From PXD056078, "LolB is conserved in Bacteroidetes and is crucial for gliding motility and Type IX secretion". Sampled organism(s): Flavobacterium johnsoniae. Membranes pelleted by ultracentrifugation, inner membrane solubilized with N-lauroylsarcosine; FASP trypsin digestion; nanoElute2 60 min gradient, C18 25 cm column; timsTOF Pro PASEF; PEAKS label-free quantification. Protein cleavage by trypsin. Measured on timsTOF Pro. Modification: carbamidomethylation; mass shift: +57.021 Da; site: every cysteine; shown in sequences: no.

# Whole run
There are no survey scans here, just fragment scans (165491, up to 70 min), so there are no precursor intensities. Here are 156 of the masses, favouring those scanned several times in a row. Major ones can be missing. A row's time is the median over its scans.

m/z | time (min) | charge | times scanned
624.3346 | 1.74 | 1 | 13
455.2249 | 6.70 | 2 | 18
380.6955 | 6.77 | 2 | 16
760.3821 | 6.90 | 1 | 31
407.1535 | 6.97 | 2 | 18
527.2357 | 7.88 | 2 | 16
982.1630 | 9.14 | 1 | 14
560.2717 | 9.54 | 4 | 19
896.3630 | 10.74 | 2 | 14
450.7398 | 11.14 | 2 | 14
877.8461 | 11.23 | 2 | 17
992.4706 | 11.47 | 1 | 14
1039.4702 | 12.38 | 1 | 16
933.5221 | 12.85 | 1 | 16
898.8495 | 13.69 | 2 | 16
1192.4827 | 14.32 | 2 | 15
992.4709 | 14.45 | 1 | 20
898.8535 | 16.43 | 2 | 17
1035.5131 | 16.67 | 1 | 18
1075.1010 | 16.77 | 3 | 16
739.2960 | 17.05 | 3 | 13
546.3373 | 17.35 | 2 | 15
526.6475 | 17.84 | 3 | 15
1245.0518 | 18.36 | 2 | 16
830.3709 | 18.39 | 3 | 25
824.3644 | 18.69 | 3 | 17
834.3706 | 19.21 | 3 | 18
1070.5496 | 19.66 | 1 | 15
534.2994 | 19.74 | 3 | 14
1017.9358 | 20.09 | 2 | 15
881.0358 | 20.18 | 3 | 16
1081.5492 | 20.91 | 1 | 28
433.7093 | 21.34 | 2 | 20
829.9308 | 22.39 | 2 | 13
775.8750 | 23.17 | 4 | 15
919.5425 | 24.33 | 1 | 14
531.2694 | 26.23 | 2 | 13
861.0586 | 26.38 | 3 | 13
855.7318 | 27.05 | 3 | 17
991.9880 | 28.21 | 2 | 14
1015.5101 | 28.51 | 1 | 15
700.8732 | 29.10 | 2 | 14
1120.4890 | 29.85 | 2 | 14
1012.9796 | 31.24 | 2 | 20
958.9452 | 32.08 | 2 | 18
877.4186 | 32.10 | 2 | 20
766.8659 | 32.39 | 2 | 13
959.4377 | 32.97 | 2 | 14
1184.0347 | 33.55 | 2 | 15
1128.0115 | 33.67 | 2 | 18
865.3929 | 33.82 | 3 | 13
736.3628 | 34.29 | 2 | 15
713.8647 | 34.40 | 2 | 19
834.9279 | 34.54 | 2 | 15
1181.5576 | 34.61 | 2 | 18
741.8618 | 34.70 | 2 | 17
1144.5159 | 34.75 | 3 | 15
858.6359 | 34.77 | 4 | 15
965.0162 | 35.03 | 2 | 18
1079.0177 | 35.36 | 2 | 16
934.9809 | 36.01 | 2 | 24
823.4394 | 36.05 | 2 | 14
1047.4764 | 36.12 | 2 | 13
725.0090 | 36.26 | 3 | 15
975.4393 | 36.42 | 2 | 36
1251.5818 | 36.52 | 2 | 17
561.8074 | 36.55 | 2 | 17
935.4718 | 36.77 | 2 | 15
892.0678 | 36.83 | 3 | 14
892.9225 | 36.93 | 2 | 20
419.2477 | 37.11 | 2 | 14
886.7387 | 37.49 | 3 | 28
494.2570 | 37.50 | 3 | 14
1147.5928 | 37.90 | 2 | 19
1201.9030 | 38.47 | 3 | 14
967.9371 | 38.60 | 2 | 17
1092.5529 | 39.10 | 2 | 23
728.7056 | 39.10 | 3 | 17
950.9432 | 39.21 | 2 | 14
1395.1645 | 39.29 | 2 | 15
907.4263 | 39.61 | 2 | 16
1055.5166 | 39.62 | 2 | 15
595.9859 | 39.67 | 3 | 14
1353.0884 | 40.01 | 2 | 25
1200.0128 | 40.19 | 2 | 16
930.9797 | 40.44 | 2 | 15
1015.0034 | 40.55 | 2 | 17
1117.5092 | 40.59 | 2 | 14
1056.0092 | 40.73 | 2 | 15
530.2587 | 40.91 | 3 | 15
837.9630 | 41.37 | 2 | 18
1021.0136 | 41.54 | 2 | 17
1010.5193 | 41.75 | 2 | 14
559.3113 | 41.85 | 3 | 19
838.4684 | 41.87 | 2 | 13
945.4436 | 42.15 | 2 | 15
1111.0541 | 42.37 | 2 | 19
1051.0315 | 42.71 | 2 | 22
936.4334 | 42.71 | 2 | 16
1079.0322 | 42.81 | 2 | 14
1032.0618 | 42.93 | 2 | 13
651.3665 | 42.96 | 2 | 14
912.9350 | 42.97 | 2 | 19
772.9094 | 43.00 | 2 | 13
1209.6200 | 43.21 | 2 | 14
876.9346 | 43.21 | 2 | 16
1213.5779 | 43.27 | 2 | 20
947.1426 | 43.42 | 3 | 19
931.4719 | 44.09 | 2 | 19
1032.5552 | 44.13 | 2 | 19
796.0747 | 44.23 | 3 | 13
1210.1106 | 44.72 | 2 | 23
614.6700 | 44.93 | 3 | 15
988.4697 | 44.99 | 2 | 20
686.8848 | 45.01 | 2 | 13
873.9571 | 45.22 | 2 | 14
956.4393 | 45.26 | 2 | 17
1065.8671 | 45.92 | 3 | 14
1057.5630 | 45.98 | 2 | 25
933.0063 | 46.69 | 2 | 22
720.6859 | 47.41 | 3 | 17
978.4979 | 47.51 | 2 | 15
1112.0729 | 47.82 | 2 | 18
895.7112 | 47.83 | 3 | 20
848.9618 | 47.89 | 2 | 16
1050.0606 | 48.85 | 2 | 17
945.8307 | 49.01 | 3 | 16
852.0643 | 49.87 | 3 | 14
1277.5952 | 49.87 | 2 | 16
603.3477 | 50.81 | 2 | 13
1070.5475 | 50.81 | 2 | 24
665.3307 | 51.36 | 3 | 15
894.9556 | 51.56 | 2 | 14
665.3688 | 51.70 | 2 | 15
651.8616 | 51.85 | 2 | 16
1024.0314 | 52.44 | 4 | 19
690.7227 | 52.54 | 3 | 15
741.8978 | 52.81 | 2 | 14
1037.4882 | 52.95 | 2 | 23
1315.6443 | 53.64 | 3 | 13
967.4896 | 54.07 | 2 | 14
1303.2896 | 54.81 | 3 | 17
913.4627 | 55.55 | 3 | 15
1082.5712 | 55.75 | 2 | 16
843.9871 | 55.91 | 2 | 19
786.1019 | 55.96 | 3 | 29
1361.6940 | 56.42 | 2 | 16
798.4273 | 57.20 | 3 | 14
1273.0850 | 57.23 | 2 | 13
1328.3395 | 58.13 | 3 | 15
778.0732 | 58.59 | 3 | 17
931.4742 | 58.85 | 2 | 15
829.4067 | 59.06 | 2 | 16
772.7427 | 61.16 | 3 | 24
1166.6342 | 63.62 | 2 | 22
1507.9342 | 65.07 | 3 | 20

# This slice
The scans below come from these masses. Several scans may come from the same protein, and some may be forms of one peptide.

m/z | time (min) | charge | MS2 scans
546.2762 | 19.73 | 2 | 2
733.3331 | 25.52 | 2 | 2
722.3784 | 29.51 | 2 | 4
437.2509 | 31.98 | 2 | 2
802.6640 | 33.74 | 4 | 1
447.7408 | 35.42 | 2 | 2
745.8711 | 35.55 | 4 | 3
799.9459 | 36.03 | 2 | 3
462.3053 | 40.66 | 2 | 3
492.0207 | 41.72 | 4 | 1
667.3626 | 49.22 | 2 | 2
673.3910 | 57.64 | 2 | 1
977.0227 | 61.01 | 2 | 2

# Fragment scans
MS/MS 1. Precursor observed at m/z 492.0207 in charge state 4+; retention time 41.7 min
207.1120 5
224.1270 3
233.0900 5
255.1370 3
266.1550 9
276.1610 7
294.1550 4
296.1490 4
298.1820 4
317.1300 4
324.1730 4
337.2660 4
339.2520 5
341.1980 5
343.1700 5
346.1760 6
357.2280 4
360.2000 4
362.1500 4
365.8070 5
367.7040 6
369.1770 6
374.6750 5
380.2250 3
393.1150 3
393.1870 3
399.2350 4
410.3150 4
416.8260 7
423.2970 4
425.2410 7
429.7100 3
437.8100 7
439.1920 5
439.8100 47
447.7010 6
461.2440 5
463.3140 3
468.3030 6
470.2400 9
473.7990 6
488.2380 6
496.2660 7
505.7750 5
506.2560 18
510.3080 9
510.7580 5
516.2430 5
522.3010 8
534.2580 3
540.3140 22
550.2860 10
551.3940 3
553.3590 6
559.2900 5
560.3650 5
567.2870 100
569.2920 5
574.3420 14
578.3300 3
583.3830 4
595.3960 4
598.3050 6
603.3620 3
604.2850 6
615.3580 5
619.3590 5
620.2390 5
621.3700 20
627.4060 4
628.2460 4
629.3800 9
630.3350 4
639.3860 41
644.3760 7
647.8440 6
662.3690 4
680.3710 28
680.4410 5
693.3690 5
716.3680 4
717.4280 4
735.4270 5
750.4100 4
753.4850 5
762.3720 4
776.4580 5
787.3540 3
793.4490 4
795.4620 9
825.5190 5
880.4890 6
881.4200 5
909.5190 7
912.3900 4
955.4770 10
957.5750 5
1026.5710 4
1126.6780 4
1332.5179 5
Interpretation: NSKPLVIFGESILPGEHK (0.90)
From: Succinylglutamate desuccinylase/aspartoacylase (Fjoh_0725, A5FM02)
Fragment matches:
207.1120 y3 2+
470.2400 y4
567.2870 y5
680.3710 y6
793.4490 y7
880.4890 y8
540.3140 b5
639.3860 b6
662.3690 y6-H2O
496.2660 y9-H2O 2+
598.3050 y11-H2O 2+
522.3010 b5-H2O
621.3700 b6-H2O
735.4270 b7-NH3
423.2970 int PLVI

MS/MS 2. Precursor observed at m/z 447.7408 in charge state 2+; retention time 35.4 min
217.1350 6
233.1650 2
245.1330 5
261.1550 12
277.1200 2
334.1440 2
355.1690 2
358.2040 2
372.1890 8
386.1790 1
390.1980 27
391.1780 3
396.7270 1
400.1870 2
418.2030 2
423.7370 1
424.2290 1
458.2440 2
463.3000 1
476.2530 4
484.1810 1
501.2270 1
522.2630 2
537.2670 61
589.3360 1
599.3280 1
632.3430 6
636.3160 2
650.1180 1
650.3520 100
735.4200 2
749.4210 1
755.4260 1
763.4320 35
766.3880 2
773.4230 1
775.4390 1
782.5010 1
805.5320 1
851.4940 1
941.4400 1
Interpretation: MLLFEGGK (0.99)
From: Succinylglutamate desuccinylase/aspartoacylase (Fjoh_0725, A5FM02)
Fragment matches:
261.1550 y3
390.1980 y4
537.2670 y5
650.3520 y6
763.4320 y7
245.1330 b2
372.1890 y4-H2O
632.3430 y6-H2O
217.1350 a2
277.1200 int FE

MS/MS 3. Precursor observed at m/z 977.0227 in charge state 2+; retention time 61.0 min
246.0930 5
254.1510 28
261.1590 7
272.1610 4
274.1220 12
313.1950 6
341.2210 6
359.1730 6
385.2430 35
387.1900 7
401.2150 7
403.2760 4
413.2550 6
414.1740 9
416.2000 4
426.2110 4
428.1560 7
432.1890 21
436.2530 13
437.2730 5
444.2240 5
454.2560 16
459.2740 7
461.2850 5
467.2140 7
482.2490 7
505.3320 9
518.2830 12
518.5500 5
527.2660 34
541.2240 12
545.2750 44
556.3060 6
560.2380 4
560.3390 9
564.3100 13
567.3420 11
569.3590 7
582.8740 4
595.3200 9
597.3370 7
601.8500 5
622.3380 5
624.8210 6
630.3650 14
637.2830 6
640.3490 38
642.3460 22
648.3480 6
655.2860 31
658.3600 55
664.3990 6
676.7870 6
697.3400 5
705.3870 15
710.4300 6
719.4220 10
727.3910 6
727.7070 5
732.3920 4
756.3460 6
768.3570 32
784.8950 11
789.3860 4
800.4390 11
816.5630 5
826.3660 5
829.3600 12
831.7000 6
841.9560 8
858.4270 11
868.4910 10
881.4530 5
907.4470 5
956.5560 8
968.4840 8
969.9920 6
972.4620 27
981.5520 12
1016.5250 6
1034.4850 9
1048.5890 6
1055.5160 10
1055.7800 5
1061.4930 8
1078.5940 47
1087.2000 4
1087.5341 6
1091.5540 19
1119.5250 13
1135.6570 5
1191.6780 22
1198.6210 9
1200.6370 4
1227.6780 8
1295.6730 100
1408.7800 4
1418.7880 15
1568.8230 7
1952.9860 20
Interpretation: GTIICIPIINMYGFVNK (0.98)
From: Succinylglutamate desuccinylase/aspartoacylase (Fjoh_0725, A5FM02)
Fragment matches:
261.1590 y2
564.3100 y5
727.3910 y6
858.4270 y7
972.4620 y8
1198.6210 y10
1295.6730 y11
648.3480 y11 2+
1408.7800 y12
1568.8230 y13
784.8950 y13 2+
272.1610 b3
385.2430 b4
545.2750 b5
658.3600 b6
868.4910 b8
254.1510 b3-H2O
527.2660 b5-H2O
640.3490 b6-H2O
1078.5940 b10-NH3
630.3650 a6
246.0930 int NM
274.1220 int IC
341.2210 int IIN
359.1730 int INM

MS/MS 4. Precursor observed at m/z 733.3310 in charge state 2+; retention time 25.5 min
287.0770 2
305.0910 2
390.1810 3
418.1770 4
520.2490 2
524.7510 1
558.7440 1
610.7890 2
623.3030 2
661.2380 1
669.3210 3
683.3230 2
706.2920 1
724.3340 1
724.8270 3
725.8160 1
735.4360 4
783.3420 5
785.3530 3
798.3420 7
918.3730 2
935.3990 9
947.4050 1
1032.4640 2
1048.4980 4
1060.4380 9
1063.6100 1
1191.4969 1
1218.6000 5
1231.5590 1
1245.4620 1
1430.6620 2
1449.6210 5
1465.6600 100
Interpretation: CSGLLHDYNMAGK (0.99)
From: Succinylglutamate desuccinylase/aspartoacylase (Fjoh_0725, A5FM02)
Fragment matches:
520.2490 y5
683.3230 y6
798.3420 y7
935.3990 y8
1048.4980 y9
524.7510 y9 2+
1218.6000 y11
305.0910 b3
418.1770 b4
783.3420 b7
1060.4380 b9
1191.4969 b10
918.3730 y8-NH3
287.0770 b3-H2O
390.1810 a4
1032.4640 a9
724.3340 p-H2O 2+
724.8270 p-NH3 2+
1465.6600 p

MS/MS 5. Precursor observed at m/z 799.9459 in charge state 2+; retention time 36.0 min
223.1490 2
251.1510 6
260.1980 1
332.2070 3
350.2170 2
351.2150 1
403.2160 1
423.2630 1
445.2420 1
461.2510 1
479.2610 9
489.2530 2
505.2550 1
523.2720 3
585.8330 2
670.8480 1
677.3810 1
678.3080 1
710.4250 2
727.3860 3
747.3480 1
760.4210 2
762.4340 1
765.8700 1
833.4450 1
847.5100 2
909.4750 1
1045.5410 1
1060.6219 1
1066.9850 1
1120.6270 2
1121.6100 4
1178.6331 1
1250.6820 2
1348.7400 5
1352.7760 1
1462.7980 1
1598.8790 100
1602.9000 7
Interpretation: HIVEPALESSIYIK (0.99)
From: Succinylglutamate desuccinylase/aspartoacylase (Fjoh_0725, A5FM02)
Fragment matches:
260.1980 y2
423.2630 y3
1120.6270 y10
1348.7400 y12
251.1510 b2
350.2170 b3
479.2610 b4
445.2420 b8 2+
332.2070 b3-H2O
461.2510 b4-H2O
1045.5410 b10-H2O
523.2720 b10-H2O 2+
1598.8790 p

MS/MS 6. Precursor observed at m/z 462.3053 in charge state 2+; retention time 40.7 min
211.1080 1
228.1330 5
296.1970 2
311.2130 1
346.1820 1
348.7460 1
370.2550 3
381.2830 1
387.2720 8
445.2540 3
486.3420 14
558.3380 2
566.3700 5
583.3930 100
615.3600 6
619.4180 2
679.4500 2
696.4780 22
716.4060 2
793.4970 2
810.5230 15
Interpretation: LNIPVIVR (0.99)
From: Succinylglutamate desuccinylase/aspartoacylase (Fjoh_0725, A5FM02)
Fragment matches:
387.2720 y3
486.3420 y4
583.3930 y5
696.4780 y6
348.7460 y6 2+
810.5230 y7
228.1330 b2
566.3700 y5-NH3
679.4500 y6-NH3
793.4970 y7-NH3
211.1080 b2-NH3

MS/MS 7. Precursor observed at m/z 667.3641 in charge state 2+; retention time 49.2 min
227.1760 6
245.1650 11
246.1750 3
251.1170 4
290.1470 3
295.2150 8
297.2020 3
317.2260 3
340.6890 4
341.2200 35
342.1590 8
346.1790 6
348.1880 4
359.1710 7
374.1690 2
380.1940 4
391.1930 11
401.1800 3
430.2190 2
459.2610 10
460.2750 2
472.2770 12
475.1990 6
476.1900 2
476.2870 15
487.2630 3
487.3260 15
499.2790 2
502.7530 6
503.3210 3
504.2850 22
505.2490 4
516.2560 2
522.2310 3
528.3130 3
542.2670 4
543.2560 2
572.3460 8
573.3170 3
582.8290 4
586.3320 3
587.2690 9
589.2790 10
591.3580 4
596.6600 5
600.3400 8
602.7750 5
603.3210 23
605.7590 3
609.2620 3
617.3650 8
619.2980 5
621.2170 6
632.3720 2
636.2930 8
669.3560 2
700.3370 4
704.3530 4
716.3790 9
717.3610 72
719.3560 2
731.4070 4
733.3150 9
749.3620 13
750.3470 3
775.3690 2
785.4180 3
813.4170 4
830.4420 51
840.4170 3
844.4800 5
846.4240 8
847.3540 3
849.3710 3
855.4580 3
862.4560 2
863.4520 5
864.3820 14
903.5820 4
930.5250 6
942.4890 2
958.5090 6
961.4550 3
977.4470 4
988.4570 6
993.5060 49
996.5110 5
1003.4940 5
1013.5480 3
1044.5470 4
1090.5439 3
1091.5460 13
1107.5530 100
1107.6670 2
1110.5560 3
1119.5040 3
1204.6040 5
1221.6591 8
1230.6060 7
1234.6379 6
Interpretation: LLNYLNMLDPK (0.99)
From: Succinylglutamate desuccinylase/aspartoacylase (Fjoh_0725, A5FM02)
Fragment matches:
472.2770 y4
603.3210 y5
717.3610 y6
830.4420 y7
993.5060 y8
1107.5530 y9
227.1760 b2
341.2200 b3
504.2850 b4
617.3650 b5
731.4070 b6
862.4560 b7
1090.5439 b9
700.3370 y6-NH3
813.4170 y7-NH3
487.2630 b4-NH3
600.3400 b5-NH3
958.5090 b8-NH3
476.2870 a4

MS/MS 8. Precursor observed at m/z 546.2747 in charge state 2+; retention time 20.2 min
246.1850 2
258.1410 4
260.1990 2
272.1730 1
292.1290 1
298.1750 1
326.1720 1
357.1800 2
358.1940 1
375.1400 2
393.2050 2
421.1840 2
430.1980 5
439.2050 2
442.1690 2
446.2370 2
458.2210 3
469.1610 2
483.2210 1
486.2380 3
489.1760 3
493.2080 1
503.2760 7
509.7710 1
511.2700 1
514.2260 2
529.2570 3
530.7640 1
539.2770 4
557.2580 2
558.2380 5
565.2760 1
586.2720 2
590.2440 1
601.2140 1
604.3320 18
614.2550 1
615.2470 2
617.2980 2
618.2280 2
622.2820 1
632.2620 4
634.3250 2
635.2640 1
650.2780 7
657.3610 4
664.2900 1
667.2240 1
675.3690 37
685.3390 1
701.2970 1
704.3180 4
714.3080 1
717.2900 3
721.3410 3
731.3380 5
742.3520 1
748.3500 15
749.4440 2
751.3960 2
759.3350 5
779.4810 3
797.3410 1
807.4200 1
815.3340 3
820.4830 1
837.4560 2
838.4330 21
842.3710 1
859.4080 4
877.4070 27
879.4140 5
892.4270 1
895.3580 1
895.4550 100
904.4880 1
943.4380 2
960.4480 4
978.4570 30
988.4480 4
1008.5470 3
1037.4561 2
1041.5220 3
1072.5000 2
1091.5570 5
Interpretation: ITENNMELK (0.95)
From: Succinylglutamate desuccinylase/aspartoacylase (Fjoh_0725, A5FM02)
Fragment matches:
260.1990 y2
634.3250 y5
877.4070 y7
439.2050 y7 2+
978.4570 y8
458.2210 b4
617.2980 y5-NH3
731.3380 y6-NH3
859.4080 y7-H2O
430.1980 y7-H2O 2+
960.4480 y8-H2O
326.1720 b3-H2O
815.3340 b7-NH3
489.1760 int ENNM

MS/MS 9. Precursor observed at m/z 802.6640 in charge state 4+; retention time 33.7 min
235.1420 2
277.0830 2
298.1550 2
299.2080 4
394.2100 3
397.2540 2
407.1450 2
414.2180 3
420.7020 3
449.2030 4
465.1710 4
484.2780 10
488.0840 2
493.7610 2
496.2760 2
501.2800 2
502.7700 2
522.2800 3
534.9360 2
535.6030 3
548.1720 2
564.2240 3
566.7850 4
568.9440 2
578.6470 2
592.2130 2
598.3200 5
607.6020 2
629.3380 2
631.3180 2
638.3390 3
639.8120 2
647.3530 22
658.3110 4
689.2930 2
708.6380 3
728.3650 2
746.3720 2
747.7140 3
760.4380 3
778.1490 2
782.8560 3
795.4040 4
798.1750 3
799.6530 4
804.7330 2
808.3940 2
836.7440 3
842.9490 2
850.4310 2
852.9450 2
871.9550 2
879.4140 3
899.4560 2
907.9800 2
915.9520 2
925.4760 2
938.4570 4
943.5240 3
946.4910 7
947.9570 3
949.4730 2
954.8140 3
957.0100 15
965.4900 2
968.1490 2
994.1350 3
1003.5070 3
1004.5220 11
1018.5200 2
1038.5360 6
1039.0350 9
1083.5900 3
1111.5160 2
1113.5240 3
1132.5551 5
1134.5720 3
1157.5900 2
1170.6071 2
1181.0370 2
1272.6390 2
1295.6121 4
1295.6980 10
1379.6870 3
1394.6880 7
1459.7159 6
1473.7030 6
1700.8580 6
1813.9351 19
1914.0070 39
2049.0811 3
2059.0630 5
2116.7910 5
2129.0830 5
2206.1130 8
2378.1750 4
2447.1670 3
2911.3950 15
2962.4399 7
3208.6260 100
Interpretation: VKAPHDGYVINANHSPIVYEGDAIYHISK (0.90)
From: Succinylglutamate desuccinylase/aspartoacylase (Fjoh_0725, A5FM02)
Fragment matches:
647.3530 y5
760.4380 y6
946.4910 y8
1003.5070 y9
1132.5551 y10
566.7850 y10 2+
1295.6121 y11
1394.6880 y12
747.7140 y20 3+
1170.6071 y21 2+
299.2080 b3
1379.6870 b13
1700.8580 b16
1813.9351 b17
957.0100 b18 2+
638.3390 b18 3+
1038.5360 b19 2+
629.3380 y5-H2O
639.8120 y11-NH3 2+
2962.4399 y27-H2O
631.3180 b6-NH3
850.4310 b8-H2O
949.4730 b9-H2O
2059.0630 b19-NH3
1272.6390 b24-NH3 2+
449.2030 int VYEG
1039.0350 b19 2+ isotope

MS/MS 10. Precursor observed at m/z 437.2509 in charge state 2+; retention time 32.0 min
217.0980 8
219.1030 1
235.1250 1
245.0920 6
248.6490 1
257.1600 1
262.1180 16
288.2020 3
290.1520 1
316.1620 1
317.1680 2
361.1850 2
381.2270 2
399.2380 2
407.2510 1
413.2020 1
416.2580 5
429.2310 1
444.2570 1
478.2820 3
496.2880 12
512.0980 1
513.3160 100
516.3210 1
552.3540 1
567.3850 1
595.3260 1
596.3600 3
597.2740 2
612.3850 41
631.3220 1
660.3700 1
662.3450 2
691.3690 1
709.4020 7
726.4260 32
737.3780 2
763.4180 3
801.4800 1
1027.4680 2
Interpretation: FNVPQIR (0.99)
From: Succinylglutamate desuccinylase/aspartoacylase (Fjoh_0725, A5FM02)
Fragment matches:
288.2020 y2
416.2580 y3
513.3160 y4
257.1600 y4 2+
612.3850 y5
726.4260 y6
262.1180 b2
361.1850 b3
399.2380 y3-NH3
496.2880 y4-NH3
248.6490 y4-NH3 2+
709.4020 y6-NH3
245.0920 b2-NH3

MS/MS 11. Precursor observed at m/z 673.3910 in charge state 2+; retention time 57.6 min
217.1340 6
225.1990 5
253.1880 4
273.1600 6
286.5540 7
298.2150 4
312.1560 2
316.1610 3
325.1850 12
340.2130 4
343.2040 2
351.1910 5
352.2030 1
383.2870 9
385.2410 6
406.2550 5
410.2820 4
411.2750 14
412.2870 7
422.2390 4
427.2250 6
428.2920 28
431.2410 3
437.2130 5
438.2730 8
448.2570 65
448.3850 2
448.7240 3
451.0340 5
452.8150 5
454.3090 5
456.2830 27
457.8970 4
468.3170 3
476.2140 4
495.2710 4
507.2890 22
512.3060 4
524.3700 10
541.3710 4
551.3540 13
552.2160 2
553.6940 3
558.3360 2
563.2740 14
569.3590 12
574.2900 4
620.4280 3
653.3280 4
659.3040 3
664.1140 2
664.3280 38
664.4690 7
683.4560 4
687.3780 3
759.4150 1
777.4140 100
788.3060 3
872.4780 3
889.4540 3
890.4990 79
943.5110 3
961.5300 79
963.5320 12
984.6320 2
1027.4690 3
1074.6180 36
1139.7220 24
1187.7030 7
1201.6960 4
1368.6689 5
Interpretation: GTILAIITDPFGK (0.99)
From: Succinylglutamate desuccinylase/aspartoacylase (Fjoh_0725, A5FM02)
Fragment matches:
448.2570 y4
563.2740 y5
664.3280 y6
777.4140 y7
890.4990 y8
961.5300 y9
1074.6180 y10
1187.7030 y11
385.2410 b4
456.2830 b5
569.3590 b6
759.4150 y7-H2O
872.4780 y8-H2O
943.5110 y9-H2O
438.2730 b5-H2O
551.3540 b6-H2O
541.3710 a6

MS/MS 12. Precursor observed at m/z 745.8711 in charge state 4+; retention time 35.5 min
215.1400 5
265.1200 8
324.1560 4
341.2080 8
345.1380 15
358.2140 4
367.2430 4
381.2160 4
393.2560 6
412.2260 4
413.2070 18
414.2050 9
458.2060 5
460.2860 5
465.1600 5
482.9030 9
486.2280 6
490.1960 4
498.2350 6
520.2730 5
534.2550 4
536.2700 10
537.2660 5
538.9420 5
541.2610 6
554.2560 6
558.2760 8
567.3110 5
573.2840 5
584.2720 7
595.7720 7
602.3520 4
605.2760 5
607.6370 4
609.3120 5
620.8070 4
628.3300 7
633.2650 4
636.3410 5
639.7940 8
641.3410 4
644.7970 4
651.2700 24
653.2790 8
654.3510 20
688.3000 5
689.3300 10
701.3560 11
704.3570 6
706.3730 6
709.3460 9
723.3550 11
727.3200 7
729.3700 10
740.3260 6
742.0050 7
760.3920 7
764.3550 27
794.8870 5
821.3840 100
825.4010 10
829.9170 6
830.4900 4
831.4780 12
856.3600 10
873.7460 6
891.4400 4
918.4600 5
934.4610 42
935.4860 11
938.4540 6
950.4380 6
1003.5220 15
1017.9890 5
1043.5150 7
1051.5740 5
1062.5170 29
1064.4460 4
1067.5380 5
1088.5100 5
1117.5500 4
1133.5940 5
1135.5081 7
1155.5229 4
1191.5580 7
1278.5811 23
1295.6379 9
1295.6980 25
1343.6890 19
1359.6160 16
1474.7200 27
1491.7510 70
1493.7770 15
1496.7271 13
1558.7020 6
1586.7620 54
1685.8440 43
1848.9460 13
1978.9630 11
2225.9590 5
Relative to scan 9, the neutral mass is about 227.17 Da lighter. Shared peaks include that scan's y9 and y11. Shifted by that mass: that scan's b17 to 1586.7620 (b15 here).
Interpretation: APHDGYVINANHSPIVYEGDAIYHISK (0.60)
From: Succinylglutamate desuccinylase/aspartoacylase (Fjoh_0725, A5FM02), if the peptide is right
Fragment matches:
831.4780 y7
1003.5220 y9
1295.6379 y11
740.3260 b7
1586.7620 b15
1685.8440 b16
1017.9890 b19 2+
558.2760 y10-NH3 2+
1278.5811 y11-NH3
639.7940 y11-NH3 2+
689.3300 y12-NH3 2+
950.4380 b9-NH3
1135.5081 b11-NH3
1359.6160 b13-NH3
465.1600 int YEGD

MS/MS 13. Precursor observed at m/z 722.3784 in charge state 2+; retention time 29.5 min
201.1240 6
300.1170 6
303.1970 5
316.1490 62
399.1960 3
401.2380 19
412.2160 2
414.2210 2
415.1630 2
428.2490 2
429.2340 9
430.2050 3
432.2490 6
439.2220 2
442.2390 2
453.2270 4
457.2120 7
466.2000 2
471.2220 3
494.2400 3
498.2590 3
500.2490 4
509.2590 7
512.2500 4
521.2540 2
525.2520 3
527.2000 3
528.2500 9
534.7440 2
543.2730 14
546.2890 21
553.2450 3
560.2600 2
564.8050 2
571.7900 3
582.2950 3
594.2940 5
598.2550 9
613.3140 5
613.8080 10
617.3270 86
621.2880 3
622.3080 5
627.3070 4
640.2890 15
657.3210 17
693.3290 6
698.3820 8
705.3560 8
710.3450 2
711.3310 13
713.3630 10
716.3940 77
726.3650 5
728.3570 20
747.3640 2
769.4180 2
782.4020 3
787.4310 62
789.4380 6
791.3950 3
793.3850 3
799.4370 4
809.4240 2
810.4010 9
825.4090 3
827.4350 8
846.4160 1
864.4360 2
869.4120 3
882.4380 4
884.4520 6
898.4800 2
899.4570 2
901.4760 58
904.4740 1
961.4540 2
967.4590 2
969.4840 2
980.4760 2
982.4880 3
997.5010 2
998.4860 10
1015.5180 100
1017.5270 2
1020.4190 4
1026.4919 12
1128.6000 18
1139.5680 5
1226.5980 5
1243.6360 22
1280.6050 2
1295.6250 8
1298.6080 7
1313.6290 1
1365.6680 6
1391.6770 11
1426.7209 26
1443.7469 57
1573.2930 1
Interpretation: SLDINNAVANEGVK (0.99)
From: Succinylglutamate desuccinylase/aspartoacylase (Fjoh_0725, A5FM02)
Fragment matches:
432.2490 y4
546.2890 y5
617.3270 y6
716.3940 y7
787.4310 y8
901.4760 y9
1015.5180 y10
1128.6000 y11
564.8050 y11 2+
1243.6360 y12
201.1240 b2
316.1490 b3
429.2340 b4
543.2730 b5
657.3210 b6
728.3570 b7
827.4350 b8
698.3820 y7-H2O
769.4180 y8-H2O
884.4520 y9-NH3
442.2390 y9-H2O 2+
997.5010 y10-H2O
998.4860 y10-NH3
1226.5980 y12-NH3
613.3140 y12-H2O 2+
613.8080 y12-NH3 2+
640.2890 b6-NH3
710.3450 b7-H2O
711.3310 b7-NH3
809.4240 b8-H2O
810.4010 b8-NH3
1280.6050 b13-NH3
401.2380 a4
799.4370 a8
713.3630 p-H2O 2+
1443.7469 p
399.1960 int NNAV

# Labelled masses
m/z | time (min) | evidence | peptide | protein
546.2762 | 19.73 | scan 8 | ITENNMELK | Succinylglutamate desuccinylase/aspartoacylase (A5FM02)
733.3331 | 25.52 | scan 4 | CSGLLHDYNMAGK | Succinylglutamate desuccinylase/aspartoacylase (A5FM02)
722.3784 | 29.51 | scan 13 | SLDINNAVANEGVK | Succinylglutamate desuccinylase/aspartoacylase (A5FM02)
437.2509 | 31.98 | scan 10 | FNVPQIR | Succinylglutamate desuccinylase/aspartoacylase (A5FM02)
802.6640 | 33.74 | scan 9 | VKAPHDGYVINANHSPIVYEGDAIYHISK | Succinylglutamate desuccinylase/aspartoacylase (A5FM02)
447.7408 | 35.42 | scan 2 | MLLFEGGK | Succinylglutamate desuccinylase/aspartoacylase (A5FM02)
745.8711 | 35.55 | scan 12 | APHDGYVINANHSPIVYEGDAIYHISK (uncertain) | Succinylglutamate desuccinylase/aspartoacylase (A5FM02), if the peptide is right
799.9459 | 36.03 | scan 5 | HIVEPALESSIYIK | Succinylglutamate desuccinylase/aspartoacylase (A5FM02)
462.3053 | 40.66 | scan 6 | LNIPVIVR | Succinylglutamate desuccinylase/aspartoacylase (A5FM02)
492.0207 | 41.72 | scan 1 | NSKPLVIFGESILPGEHK | Succinylglutamate desuccinylase/aspartoacylase (A5FM02)
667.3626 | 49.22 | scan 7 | LLNYLNMLDPK | Succinylglutamate desuccinylase/aspartoacylase (A5FM02)
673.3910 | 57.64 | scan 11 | GTILAIITDPFGK | Succinylglutamate desuccinylase/aspartoacylase (A5FM02)
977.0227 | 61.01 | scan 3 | GTIICIPIINMYGFVNK | Succinylglutamate desuccinylase/aspartoacylase (A5FM02)

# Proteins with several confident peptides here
- Scans 1, 2, 3, 4, 5, 6, 7, 8, 9, 10, 11 and 13: 12 peptides of Succinylglutamate desuccinylase/aspartoacylase (Fjoh_0725, A5FM02). These scans cover residues 3-20, 35-42, 82-98, 150-165, 197-218, 223-247, 256-268, 273-285 and 290-318 of its 326 residues. Scan 12 may belong here too.